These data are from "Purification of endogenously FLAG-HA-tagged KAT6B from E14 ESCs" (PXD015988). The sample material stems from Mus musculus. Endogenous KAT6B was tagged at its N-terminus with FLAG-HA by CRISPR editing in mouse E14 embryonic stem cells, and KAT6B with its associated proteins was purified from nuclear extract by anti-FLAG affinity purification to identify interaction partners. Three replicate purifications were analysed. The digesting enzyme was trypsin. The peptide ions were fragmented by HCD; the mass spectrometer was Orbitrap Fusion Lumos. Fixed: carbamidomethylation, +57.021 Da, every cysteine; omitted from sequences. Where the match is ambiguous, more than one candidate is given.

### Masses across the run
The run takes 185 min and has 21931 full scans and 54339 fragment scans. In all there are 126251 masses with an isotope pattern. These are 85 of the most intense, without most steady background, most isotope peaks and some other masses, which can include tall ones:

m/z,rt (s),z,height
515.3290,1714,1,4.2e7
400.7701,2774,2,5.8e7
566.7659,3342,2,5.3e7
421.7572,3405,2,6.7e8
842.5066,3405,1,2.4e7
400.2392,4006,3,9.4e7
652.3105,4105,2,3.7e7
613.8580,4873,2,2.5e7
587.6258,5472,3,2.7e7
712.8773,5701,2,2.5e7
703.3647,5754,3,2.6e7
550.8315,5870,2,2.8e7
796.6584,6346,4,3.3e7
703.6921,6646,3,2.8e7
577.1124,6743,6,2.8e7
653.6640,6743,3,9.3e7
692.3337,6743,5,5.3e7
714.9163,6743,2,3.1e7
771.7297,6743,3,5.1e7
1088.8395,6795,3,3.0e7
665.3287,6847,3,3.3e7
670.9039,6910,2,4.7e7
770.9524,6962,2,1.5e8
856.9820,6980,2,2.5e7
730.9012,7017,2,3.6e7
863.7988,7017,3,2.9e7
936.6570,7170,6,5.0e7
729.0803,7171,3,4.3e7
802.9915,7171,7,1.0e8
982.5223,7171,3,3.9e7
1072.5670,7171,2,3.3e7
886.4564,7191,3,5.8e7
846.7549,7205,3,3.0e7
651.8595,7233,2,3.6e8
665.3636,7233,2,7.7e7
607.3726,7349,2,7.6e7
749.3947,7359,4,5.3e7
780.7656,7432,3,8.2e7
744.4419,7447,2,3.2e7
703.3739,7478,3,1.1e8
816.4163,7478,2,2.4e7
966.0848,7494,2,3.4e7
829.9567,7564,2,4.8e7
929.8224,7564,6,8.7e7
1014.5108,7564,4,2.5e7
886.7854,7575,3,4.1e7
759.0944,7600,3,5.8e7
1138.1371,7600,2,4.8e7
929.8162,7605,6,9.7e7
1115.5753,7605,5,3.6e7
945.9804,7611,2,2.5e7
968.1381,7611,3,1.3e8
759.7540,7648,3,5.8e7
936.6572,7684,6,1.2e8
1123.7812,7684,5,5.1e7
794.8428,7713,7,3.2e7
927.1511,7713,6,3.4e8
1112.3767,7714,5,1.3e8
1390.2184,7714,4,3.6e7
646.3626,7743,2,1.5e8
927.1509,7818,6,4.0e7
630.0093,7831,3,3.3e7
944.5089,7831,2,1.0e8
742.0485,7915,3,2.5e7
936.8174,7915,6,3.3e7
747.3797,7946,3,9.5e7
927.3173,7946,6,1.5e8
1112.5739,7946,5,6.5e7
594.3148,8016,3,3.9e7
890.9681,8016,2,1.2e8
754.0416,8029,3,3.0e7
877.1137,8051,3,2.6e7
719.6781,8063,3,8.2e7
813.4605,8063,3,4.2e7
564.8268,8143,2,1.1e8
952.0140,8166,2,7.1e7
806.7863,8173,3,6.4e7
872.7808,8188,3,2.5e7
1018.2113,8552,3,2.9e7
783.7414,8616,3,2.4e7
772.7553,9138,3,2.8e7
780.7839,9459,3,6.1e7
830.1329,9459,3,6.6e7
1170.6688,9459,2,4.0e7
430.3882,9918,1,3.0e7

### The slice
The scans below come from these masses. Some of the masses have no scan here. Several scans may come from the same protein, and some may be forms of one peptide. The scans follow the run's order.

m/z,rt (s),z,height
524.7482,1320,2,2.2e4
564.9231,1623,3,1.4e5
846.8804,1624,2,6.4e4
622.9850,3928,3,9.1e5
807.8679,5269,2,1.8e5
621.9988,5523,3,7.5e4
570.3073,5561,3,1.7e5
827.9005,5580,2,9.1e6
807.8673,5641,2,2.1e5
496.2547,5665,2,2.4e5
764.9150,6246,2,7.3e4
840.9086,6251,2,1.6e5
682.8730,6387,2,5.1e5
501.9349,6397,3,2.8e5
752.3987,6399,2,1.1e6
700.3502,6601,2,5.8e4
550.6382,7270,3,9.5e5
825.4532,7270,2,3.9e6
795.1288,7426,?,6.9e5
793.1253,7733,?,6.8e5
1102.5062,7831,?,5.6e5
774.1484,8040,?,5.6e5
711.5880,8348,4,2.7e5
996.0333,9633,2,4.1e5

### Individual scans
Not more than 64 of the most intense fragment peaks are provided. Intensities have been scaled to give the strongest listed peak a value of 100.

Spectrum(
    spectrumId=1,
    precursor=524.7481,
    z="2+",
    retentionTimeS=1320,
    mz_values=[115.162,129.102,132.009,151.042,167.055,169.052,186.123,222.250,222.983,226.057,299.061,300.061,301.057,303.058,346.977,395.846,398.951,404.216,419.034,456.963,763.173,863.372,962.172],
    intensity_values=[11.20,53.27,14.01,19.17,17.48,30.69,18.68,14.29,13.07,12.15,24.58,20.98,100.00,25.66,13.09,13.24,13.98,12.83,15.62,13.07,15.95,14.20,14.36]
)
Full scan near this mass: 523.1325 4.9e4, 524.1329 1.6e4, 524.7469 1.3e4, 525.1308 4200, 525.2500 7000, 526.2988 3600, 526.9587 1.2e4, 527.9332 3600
Shortlist:
- GKEASGDAGEK (confidence 60%)
What each peak is:
m/z 129.102: y1-H2O+
m/z 186.123: b2+
m/z 404.216: y4+
m/z 863.372: y9+

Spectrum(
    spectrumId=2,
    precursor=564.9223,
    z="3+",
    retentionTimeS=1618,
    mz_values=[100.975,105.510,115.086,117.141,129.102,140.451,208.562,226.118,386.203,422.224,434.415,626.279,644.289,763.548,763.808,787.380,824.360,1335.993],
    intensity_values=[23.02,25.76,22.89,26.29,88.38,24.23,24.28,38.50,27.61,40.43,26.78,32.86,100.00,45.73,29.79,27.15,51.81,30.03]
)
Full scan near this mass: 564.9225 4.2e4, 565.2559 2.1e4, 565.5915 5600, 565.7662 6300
Shortlist:
- KQEEEPQDDTASTSK (confidence 90%)
What each peak is:
m/z 129.102: y1-H2O+
m/z 386.203: b3+
m/z 422.224: y4+
m/z 626.279: b5-H2O+
m/z 644.289: b5+
m/z 824.360: y8+

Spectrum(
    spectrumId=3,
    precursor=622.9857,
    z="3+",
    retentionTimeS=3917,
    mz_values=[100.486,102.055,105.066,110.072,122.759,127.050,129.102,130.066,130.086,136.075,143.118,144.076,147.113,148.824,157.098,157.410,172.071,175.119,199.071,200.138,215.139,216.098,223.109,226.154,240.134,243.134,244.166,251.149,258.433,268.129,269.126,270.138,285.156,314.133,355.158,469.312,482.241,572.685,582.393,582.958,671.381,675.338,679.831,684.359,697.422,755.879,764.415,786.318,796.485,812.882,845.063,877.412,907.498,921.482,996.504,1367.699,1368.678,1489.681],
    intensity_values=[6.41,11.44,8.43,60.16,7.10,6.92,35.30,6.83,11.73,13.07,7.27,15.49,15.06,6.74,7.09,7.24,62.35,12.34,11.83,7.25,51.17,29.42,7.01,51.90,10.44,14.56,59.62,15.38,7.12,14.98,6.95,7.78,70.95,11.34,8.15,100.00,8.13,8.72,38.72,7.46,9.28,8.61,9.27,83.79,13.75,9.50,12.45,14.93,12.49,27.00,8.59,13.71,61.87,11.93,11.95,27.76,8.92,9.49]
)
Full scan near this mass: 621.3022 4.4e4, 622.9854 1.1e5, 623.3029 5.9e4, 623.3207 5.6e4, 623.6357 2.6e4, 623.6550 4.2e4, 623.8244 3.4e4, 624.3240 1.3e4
Shortlist:
- NGLSQPSEEEVDIPKPK (confidence 99%)
What each peak is:
m/z 102.055: imm. E
m/z 129.102: y1-H2O+
m/z 130.086: y1-NH3+
m/z 144.076: a2+
m/z 147.113: y1+
m/z 172.071: b2+
m/z 216.098: internal SQ
m/z 226.154: y2-H2O+
m/z 244.166: y2+
m/z 268.129: b3-NH3+
m/z 285.156: b3+
m/z 314.133: internal PSE
m/z 355.158: b4-NH3+
m/z 469.312: y4+
m/z 482.241: b5-H2O+
m/z 582.393: y5+
m/z 684.359: y12++
m/z 697.422: y6+
m/z 796.485: y7+
m/z 1367.699: y12+

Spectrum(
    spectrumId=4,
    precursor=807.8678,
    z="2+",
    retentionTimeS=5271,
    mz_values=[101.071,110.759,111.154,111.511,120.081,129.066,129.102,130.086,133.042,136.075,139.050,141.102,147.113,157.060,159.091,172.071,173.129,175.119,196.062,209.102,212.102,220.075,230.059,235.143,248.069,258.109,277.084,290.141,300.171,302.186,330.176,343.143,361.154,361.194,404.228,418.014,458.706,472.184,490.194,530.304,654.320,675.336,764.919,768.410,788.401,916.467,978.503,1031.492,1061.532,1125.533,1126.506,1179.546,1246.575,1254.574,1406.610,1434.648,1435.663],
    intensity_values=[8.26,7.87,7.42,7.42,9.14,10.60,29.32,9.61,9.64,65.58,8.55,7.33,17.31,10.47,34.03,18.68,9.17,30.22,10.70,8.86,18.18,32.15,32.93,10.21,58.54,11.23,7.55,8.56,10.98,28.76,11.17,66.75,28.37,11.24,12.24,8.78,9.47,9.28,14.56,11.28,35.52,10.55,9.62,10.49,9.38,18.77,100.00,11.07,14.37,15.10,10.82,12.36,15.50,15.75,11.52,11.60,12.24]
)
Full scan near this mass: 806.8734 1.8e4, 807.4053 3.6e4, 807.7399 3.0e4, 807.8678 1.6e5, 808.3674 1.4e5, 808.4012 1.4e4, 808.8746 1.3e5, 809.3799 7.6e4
Shortlist:
- CSIEM[Oxidation]PNISYAWK (confidence 99%)
What each peak is:
m/z 129.102: y1-H2O+
m/z 130.086: y1-NH3+
m/z 133.042: a1+
m/z 136.075: imm. Y
m/z 147.113: y1+
m/z 159.091: imm. W
m/z 212.102: internal PN
m/z 220.075: a2+
m/z 230.059: b2-H2O+
m/z 248.069: b2+
m/z 277.084: internal EM[Oxidation]
m/z 343.143: b3-H2O+
m/z 361.154: b3+
m/z 404.228: y3+
m/z 472.184: b4-H2O+
m/z 490.194: b4+
m/z 654.320: y5+
m/z 675.336: y11-H2O++
m/z 978.503: y8+
m/z 1061.532: y9-CH4SO+
m/z 1125.533: y9+
m/z 1254.574: y10+

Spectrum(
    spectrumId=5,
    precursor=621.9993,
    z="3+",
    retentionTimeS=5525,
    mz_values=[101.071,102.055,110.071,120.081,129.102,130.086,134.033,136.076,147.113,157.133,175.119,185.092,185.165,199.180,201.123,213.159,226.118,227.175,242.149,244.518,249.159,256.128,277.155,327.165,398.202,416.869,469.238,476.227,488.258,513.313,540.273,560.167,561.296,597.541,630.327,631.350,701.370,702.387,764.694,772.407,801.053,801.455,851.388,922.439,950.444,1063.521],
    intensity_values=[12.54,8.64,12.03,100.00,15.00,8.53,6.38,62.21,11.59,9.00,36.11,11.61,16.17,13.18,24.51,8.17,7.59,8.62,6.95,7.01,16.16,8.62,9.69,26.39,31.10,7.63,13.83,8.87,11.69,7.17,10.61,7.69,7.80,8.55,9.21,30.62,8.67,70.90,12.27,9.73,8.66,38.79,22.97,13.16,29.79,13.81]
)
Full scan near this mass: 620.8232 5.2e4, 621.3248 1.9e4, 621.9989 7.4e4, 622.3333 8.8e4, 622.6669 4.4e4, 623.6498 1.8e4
Shortlist:
- GFRN[Deamidated]GNFGVLVATNVAAR (confidence 85%)
What each peak is:
m/z 120.081: imm. F
m/z 175.119: y1+
m/z 185.165: internal VL-CO
m/z 213.159: internal VL
m/z 242.149: internal VAA
m/z 476.227: b4+
m/z 631.350: y6+
m/z 702.387: y7+
m/z 801.455: y8+
m/z 950.444: b9+
m/z 1063.521: b10+

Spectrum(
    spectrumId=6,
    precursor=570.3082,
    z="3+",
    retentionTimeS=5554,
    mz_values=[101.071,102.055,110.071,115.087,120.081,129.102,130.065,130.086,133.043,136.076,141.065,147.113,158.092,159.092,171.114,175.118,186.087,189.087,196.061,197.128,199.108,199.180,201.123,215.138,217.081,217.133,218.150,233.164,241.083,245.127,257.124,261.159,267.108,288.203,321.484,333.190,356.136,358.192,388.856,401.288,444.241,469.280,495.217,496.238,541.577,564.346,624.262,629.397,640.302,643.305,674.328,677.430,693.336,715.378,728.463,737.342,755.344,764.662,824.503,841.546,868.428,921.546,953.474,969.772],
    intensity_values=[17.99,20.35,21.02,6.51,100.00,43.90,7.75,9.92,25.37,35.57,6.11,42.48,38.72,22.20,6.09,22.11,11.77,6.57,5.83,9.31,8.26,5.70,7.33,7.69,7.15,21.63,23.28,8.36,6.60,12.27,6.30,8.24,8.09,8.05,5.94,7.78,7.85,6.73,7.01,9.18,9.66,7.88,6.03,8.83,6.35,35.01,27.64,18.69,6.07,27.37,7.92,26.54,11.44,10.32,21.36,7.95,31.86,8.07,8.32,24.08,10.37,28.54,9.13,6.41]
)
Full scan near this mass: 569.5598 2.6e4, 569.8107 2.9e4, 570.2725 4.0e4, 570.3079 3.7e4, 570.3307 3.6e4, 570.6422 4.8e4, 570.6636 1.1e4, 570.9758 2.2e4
Shortlist:
- SEKVPSCPFIYIIR (confidence 99%)
What each peak is:
m/z 102.055: imm. E
m/z 120.081: imm. F
m/z 133.043: imm. C(cam)
m/z 136.076: imm. Y
m/z 158.092: y1-NH3+
m/z 175.118: y1+
m/z 189.087: a2+
m/z 217.081: b2+
m/z 288.203: y2+
m/z 401.288: y3+
m/z 444.241: b4+
m/z 564.346: y4+
m/z 677.430: y5+
m/z 824.503: y6+
m/z 921.546: y7+
Likely also present: SHMLTNAILVQQIIK, charge 3, m/z 570.33; its peaks: y1+ 147.113, b3+ 356.136, y5+ 629.397, y6+ 728.463, b7+ 755.344, y7+ 841.546, b8+ 868.428

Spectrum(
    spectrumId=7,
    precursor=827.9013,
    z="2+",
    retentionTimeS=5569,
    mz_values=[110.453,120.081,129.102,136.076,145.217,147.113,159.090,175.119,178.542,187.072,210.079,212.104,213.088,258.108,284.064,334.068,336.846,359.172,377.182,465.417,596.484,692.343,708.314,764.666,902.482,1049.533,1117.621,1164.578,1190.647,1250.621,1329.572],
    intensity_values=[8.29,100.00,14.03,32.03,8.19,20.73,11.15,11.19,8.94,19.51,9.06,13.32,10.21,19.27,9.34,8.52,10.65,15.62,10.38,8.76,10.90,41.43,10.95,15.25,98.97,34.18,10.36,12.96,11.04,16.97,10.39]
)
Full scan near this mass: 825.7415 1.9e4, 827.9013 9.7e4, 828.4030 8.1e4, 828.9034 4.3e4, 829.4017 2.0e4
Shortlist:
- EGAFSNFPISEETVK (confidence 99%)
What each peak is:
m/z 120.081: imm. F
m/z 129.102: y1-H2O+
m/z 147.113: y1+
m/z 187.072: b2+
m/z 258.108: b3+
m/z 359.172: internal NFP
m/z 692.343: y6+
m/z 902.482: y8+
m/z 1049.533: y9+
m/z 1250.621: y11+

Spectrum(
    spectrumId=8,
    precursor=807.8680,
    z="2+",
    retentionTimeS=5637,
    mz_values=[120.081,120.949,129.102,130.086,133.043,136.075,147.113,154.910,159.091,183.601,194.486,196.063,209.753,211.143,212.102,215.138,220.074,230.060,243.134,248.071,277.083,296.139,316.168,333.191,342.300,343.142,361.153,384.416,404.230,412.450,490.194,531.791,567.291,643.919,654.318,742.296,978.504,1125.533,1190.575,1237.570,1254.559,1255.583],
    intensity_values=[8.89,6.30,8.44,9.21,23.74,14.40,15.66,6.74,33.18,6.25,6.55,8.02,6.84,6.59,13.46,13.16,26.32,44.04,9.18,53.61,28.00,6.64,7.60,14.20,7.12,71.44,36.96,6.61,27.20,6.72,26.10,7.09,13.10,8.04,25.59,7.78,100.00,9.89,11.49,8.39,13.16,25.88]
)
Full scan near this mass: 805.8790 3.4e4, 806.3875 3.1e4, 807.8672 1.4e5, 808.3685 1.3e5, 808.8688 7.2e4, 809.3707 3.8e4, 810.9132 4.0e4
Same precursor as scan 4, but 6 min later. Shared peaks include that scan's b3+, b4+, y1+, y3+, y5+, y8+, y9+ and y10+.
Shortlist:
- CSIEM[Oxidation]PNISYAWK (confidence 99%)
What each peak is:
m/z 129.102: y1-H2O+
m/z 130.086: y1-NH3+
m/z 133.043: a1+
m/z 136.075: imm. Y
m/z 147.113: y1+
m/z 159.091: imm. W
m/z 212.102: internal PN
m/z 215.138: internal IE-CO
m/z 220.074: a2+
m/z 230.060: b2-H2O+
m/z 243.134: internal IE
m/z 248.071: b2+
m/z 277.083: internal EM[Oxidation]
m/z 316.168: y2-NH3+
m/z 333.191: y2+
m/z 343.142: b3-H2O+
m/z 361.153: b3+
m/z 404.230: y3+
m/z 490.194: b4+
m/z 567.291: y4+
m/z 654.318: y5+
m/z 978.504: y8+
m/z 1125.533: y9+
m/z 1190.575: y10-CH4SO+
m/z 1237.570: y10-NH3+
m/z 1254.559: y10+

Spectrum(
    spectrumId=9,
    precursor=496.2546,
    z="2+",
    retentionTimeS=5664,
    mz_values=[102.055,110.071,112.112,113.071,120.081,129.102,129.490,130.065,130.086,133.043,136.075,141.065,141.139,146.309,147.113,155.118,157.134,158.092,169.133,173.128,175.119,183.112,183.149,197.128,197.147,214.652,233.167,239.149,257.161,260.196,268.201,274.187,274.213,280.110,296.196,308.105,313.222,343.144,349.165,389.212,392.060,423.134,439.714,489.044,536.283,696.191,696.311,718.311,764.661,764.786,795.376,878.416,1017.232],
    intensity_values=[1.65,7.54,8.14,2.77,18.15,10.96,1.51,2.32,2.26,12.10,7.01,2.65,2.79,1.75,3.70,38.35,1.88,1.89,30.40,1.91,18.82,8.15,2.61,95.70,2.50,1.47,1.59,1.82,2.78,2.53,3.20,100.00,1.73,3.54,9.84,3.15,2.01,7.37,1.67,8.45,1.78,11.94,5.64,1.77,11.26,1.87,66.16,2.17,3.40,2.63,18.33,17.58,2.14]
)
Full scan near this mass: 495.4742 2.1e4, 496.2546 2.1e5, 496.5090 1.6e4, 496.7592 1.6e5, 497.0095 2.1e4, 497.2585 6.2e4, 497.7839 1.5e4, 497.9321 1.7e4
Shortlist: unknown

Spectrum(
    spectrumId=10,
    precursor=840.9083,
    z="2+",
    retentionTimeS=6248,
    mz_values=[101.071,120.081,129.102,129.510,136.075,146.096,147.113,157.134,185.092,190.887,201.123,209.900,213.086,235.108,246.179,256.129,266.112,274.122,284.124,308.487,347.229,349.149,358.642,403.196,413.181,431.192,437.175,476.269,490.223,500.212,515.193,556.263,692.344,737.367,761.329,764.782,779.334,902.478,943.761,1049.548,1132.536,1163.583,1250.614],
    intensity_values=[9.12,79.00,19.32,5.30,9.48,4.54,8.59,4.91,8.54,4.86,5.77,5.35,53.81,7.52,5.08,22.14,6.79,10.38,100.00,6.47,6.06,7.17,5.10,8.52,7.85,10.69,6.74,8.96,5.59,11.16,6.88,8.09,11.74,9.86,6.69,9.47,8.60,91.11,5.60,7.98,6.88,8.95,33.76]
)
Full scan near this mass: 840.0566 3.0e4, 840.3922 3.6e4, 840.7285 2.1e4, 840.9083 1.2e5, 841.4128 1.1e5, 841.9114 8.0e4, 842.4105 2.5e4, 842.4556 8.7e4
Compared with scan 7, this peptide measures about 26.01 Da heavier. Recurring here: scan 7's y1+, y6+, y8+, y9+ and y11+. Moved by the same mass: that scan's b2+ to 213.086, b3+ to 284.124.
Shortlist:
- [Delta:H(2)C(2)]-EGAFSNFPISEETVK (confidence 80%)
What each peak is:
m/z 120.081: imm. F
m/z 129.102: y1-H2O+
m/z 147.113: y1+
m/z 185.092: a2+
m/z 201.123: internal IS
m/z 213.086: b2+
m/z 235.108: internal FS
m/z 246.179: y2+
m/z 256.129: a3+
m/z 266.112: b3-H2O+
m/z 284.124: b3+
m/z 347.229: y3+
m/z 349.149: internal FSN
m/z 403.196: a4+
m/z 413.181: b4-H2O+
m/z 431.192: b4+
m/z 476.269: y4+
m/z 500.212: b5-H2O+
m/z 556.263: internal PISEE
m/z 692.344: y6+
m/z 761.329: b7-H2O+
m/z 779.334: b7+
m/z 902.478: y8+
m/z 1049.548: y9+
m/z 1163.583: y10+
m/z 1250.614: y11+

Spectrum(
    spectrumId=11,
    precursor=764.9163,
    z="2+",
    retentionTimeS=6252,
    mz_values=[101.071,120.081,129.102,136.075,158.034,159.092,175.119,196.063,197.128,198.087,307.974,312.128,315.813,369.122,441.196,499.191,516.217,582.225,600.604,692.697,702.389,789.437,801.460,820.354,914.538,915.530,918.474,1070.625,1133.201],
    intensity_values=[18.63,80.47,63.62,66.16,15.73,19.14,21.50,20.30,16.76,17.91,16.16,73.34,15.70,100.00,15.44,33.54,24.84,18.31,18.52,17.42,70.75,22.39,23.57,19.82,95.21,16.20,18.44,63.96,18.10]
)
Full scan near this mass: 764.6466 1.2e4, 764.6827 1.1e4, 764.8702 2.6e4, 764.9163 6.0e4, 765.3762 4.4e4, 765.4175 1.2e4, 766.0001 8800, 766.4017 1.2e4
Against scan 5, the neutral mass is about 335.16 Da lighter. Recurring here: that scan's y1+, y7+ and y8+.
Shortlist:
- [Delta:H(2)C(2)]-NGNFGVLVATNVAAR (confidence 80%)
What each peak is:
m/z 120.081: imm. F
m/z 175.119: y1+
m/z 198.087: b2+
m/z 312.128: b3+
m/z 441.196: b4-H2O+
m/z 499.191: b5-NH3+
m/z 516.217: b5+
m/z 702.389: y7+
m/z 801.460: y8+
m/z 914.538: y9+
m/z 1070.625: y11+

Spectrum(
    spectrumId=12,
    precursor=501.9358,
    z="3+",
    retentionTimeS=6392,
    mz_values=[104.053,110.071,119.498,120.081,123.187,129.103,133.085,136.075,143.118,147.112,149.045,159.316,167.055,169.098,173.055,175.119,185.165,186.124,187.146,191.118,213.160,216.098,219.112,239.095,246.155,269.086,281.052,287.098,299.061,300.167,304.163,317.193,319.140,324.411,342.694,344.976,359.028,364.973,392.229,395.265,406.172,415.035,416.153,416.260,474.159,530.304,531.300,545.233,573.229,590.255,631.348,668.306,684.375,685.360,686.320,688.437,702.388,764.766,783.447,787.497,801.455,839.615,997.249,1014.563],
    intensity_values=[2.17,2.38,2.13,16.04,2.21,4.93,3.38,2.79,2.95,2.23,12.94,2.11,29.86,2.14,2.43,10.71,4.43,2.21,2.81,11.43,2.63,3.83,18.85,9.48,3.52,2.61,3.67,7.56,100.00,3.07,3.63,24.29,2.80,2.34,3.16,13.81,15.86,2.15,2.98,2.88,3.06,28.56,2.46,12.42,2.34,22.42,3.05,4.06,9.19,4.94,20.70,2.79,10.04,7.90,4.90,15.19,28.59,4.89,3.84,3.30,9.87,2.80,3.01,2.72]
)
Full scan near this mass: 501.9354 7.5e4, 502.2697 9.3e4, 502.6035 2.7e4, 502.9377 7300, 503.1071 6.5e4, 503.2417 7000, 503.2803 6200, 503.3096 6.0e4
Relative to scan 5, this peptide measures about 360.19 Da lighter. Recurring here: that scan's y1+, y6+, y7+ and y8+. Shifted by that mass: scan 5's b9+ to 590.255 (b6+ here).
Shortlist:
- N[Deamidated]GNFGVLVATNVAAR (confidence 85%)
- NGN[Deamidated]FGVLVATNVAAR (confidence 10%)
What each peak is, assuming the first:
m/z 120.081: imm. F
m/z 173.055: b2+
m/z 175.119: y1+
m/z 246.155: y2+
m/z 269.086: b3-H2O+
m/z 287.098: b3+
m/z 300.167: y3-NH3+
m/z 304.163: internal FGV
m/z 317.193: y3+
m/z 319.140: internal GNF
m/z 342.694: y7-H2O++
m/z 392.229: y8-H2O++
m/z 416.153: b4-H2O+
m/z 416.260: y4+
m/z 474.159: b5-NH3+
m/z 530.304: y5+
m/z 573.229: b6-NH3+
m/z 590.255: b6+
m/z 631.348: y6+
m/z 684.375: y7-H2O+
m/z 685.360: y7-NH3+
m/z 686.320: b7-NH3+
m/z 702.388: y7+
m/z 783.447: y8-H2O+
m/z 801.455: y8+

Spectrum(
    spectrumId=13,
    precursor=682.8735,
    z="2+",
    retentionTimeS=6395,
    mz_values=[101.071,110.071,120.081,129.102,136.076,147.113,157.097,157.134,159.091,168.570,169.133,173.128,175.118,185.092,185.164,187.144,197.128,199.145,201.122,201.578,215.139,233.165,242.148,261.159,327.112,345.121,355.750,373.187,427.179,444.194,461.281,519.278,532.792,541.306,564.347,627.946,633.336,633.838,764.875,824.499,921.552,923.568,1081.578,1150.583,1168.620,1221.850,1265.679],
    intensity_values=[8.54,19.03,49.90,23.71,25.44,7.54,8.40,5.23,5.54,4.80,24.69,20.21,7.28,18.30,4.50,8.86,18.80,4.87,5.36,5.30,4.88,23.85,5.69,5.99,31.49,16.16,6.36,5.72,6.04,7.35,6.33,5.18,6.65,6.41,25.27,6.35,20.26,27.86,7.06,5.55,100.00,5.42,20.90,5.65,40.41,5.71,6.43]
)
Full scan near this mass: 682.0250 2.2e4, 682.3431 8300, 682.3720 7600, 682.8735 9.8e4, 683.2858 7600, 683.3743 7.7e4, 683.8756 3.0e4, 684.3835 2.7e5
Compared with scan 6, the neutral mass is about 344.17 Da lighter. Recurring here: scan 6's y1+, y4+, y6+ and y7+.
Shortlist:
- VPSCPFIYIIR (confidence 99%)
What each peak is:
m/z 120.081: imm. F
m/z 136.076: imm. Y
m/z 157.097: internal PS-CO
m/z 169.133: a2+
m/z 175.118: y1+
m/z 185.092: internal PS
m/z 197.128: b2+
m/z 233.165: internal FI-CO
m/z 261.159: internal FI
m/z 327.112: internal PSC-H2O
m/z 345.121: internal PSC
m/z 444.194: b4+
m/z 461.281: y7++
m/z 564.347: y4+
m/z 633.336: y10++
m/z 633.838: y10++ isotope
m/z 824.499: y6+
m/z 921.552: y7+
m/z 1081.578: y8+
m/z 1168.620: y9+
m/z 1265.679: y10+

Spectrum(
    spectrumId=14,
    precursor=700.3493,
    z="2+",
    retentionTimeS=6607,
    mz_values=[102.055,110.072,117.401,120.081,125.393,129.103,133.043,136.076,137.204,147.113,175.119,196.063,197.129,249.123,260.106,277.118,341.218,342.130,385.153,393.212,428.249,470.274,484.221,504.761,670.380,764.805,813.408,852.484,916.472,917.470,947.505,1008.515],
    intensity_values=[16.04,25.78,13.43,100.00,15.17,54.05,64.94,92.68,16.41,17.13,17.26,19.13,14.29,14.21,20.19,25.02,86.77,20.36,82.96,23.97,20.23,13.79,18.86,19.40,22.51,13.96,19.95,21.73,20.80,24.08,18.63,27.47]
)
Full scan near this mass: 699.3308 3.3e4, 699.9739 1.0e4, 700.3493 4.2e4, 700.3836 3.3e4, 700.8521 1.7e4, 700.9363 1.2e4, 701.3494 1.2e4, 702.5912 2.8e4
Shortlist:
- [Gln->pyro-Glu]-QICVVM[Oxidation]LESPPK (confidence 99%)
What each peak is:
m/z 102.055: imm. E
m/z 129.103: y1-H2O+
m/z 133.043: imm. C(cam)
m/z 147.113: y1+
m/z 197.129: a2+
m/z 341.218: y3+
m/z 385.153: b3+
m/z 428.249: y4+
m/z 484.221: b4+
m/z 670.380: y6+
m/z 852.484: y8-CH4SO+
m/z 916.472: y8+
m/z 917.470: y8+ isotope

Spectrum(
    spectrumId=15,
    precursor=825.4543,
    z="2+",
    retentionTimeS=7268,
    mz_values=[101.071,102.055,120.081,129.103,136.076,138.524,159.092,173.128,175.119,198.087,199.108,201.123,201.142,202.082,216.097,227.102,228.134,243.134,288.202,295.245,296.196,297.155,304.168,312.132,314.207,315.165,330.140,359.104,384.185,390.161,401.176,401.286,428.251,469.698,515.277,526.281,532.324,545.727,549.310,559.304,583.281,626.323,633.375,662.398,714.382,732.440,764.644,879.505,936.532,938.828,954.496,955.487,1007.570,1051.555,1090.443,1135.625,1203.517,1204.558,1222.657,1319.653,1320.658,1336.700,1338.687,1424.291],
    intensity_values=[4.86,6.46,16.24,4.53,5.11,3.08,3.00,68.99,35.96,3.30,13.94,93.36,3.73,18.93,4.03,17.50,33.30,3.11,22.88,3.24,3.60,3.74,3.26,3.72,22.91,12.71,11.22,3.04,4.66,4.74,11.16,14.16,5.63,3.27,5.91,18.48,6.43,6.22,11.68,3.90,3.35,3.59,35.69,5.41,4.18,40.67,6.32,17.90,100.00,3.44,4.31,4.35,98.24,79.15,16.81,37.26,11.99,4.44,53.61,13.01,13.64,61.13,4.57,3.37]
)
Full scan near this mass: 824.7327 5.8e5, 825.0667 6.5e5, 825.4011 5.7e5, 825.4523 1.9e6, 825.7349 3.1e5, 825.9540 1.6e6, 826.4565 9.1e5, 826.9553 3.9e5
Shortlist:
- SLINSQAGFVTMILR (confidence 99%)
What each peak is:
m/z 101.071: imm. Q
m/z 120.081: imm. F
m/z 173.128: a2+
m/z 175.119: y1+
m/z 198.087: internal SQ-H2O
m/z 201.123: b2+
m/z 202.082: internal NS
m/z 216.097: internal SQ
m/z 228.134: internal IN
m/z 288.202: y2+
m/z 296.196: b3-H2O+
m/z 297.155: internal INS-H2O
m/z 312.132: internal NSQ-H2O
m/z 314.207: b3+
m/z 315.165: internal INS
m/z 330.140: internal NSQ
m/z 401.176: internal NSQA
m/z 401.286: y3+
m/z 428.251: b4+
m/z 515.277: b5+
m/z 532.324: y4+
m/z 633.375: y5+
m/z 714.382: b7+
m/z 732.440: y6+
m/z 879.505: y7+
m/z 936.532: y8+
m/z 1007.570: y9+
m/z 1135.625: y10+
m/z 1222.657: y11+
m/z 1336.700: y12+

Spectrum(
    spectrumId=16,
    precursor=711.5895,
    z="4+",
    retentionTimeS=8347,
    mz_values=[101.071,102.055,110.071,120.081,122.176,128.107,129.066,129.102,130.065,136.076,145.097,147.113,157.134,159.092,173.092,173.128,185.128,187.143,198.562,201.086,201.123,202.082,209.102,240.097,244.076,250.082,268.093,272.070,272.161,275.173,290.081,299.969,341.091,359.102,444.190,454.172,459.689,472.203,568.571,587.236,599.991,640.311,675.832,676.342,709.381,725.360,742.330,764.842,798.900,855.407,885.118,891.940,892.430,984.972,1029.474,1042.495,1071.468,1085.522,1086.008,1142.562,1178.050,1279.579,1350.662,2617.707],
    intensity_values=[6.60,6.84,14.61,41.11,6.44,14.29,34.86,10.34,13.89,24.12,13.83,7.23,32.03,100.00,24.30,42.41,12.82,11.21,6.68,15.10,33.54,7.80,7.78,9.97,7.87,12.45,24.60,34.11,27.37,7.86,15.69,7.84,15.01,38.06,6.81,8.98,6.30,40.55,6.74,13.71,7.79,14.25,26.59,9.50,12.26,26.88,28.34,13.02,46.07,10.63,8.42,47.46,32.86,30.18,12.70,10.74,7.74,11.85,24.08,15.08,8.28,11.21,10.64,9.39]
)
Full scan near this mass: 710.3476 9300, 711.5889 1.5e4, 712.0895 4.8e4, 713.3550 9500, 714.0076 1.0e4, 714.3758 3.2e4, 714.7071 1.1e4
Shortlist:
- ECSIALSNWWFVAHLTDLLDHCR (confidence 99%)
What each peak is:
m/z 102.055: a1+
m/z 110.071: imm. H
m/z 120.081: imm. F
m/z 157.134: internal IA-CO
m/z 159.092: imm. W
m/z 173.128: internal SI-CO
m/z 185.128: internal IA
m/z 201.123: internal SI
m/z 202.082: internal SN
m/z 209.102: internal AH
m/z 272.070: b2-H2O+
m/z 272.161: internal SIA
m/z 290.081: b2+
m/z 359.102: b3-H2O+
m/z 472.203: y3+
m/z 587.236: y4+
m/z 640.311: y10++
m/z 675.832: y11++
m/z 725.360: y12++
m/z 798.900: y13++
m/z 891.940: y14++
m/z 984.972: y15++
m/z 1029.474: y8+
m/z 1085.522: y17++
m/z 1142.562: y9+
m/z 1178.050: b20-NH3++
m/z 1350.662: y11+

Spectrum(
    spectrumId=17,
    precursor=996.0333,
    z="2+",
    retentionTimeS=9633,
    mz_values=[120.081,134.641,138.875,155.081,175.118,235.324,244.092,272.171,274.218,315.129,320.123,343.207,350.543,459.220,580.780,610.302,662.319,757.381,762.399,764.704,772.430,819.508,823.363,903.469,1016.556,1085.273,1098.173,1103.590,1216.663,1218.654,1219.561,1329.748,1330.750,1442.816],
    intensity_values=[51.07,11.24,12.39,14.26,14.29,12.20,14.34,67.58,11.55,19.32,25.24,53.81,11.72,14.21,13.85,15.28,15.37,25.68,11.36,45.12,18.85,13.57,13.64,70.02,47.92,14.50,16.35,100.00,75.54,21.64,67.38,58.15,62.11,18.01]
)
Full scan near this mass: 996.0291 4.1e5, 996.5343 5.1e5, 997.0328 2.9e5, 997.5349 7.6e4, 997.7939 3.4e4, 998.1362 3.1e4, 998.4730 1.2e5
Shortlist:
- FGDAASLLLSLMTSQIAPR (confidence 99%)
What each peak is:
m/z 120.081: imm. F
m/z 175.118: y1+
m/z 244.092: internal GDA
m/z 272.171: y2+
m/z 315.129: internal GDAA
m/z 320.123: b3+
m/z 343.207: y3+
m/z 662.319: b7+
m/z 757.381: b8-H2O+
m/z 772.430: y7+
m/z 903.469: y8+
m/z 1016.556: y9+
m/z 1103.590: y10+
m/z 1216.663: y11+
m/z 1329.748: y12+
m/z 1330.750: y12+ isotope
m/z 1442.816: y13+

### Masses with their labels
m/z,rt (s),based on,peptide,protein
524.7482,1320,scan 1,GKEASGDAGEK (uncertain),"Ddx21, if the peptide is right"
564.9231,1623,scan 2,KQEEEPQDDTASTSK,Ddx21
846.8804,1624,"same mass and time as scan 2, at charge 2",KQEEEPQDDTASTSK,Ddx21
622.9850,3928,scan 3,NGLSQPSEEEVDIPKPK,Ddx21
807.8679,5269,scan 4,CSIEM[Oxidation]PNISYAWK,Ddx21
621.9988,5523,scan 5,GFRN[Deamidated]GNFGVLVATNVAAR,Ddx21
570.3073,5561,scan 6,SEKVPSCPFIYIIR,Nup85
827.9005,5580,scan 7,EGAFSNFPISEETVK,Ddx21
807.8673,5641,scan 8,CSIEM[Oxidation]PNISYAWK,Ddx21
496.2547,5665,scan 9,no label,-
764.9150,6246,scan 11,[Delta:H(2)C(2)]-NGNFGVLVATNVAAR (uncertain),"Ddx21, if the peptide is right"
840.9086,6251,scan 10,[Delta:H(2)C(2)]-EGAFSNFPISEETVK (uncertain),"Ddx21, if the peptide is right"
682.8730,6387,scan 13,VPSCPFIYIIR,Nup85
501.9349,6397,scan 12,N[Deamidated]GNFGVLVATNVAAR (site uncertain),Ddx21
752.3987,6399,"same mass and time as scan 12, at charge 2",N[Deamidated]GNFGVLVATNVAAR (site uncertain),Ddx21
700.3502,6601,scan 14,[Gln->pyro-Glu]-QICVVM[Oxidation]LESPPK,Pcbp2 (or a close relative)
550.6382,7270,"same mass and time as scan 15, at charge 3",SLINSQAGFVTMILR,Ddx21
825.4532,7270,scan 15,SLINSQAGFVTMILR,Ddx21
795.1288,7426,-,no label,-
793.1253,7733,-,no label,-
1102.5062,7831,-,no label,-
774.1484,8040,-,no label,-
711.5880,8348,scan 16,ECSIALSNWWFVAHLTDLLDHCR,Nup85
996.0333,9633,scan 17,FGDAASLLLSLMTSQIAPR,Nup85

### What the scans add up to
- Scans 2, 3, 4, 5, 7, 8, 12 and 15: 7 peptides of Nucleolar RNA helicase 2 (Ddx21, Q9JIK5). These scans cover residues 78-92, 186-202, 257-271, 554-571 and 700-727 of its 851 residues. Scans 1, 10 and 11 may belong here too.
- Scans 6, 13, 16 and 17: 4 peptides of Nuclear pore complex protein Nup85 (Nup85, Q8R480). These scans cover residues 45-58, 363-385 and 553-571 of its 656 residues.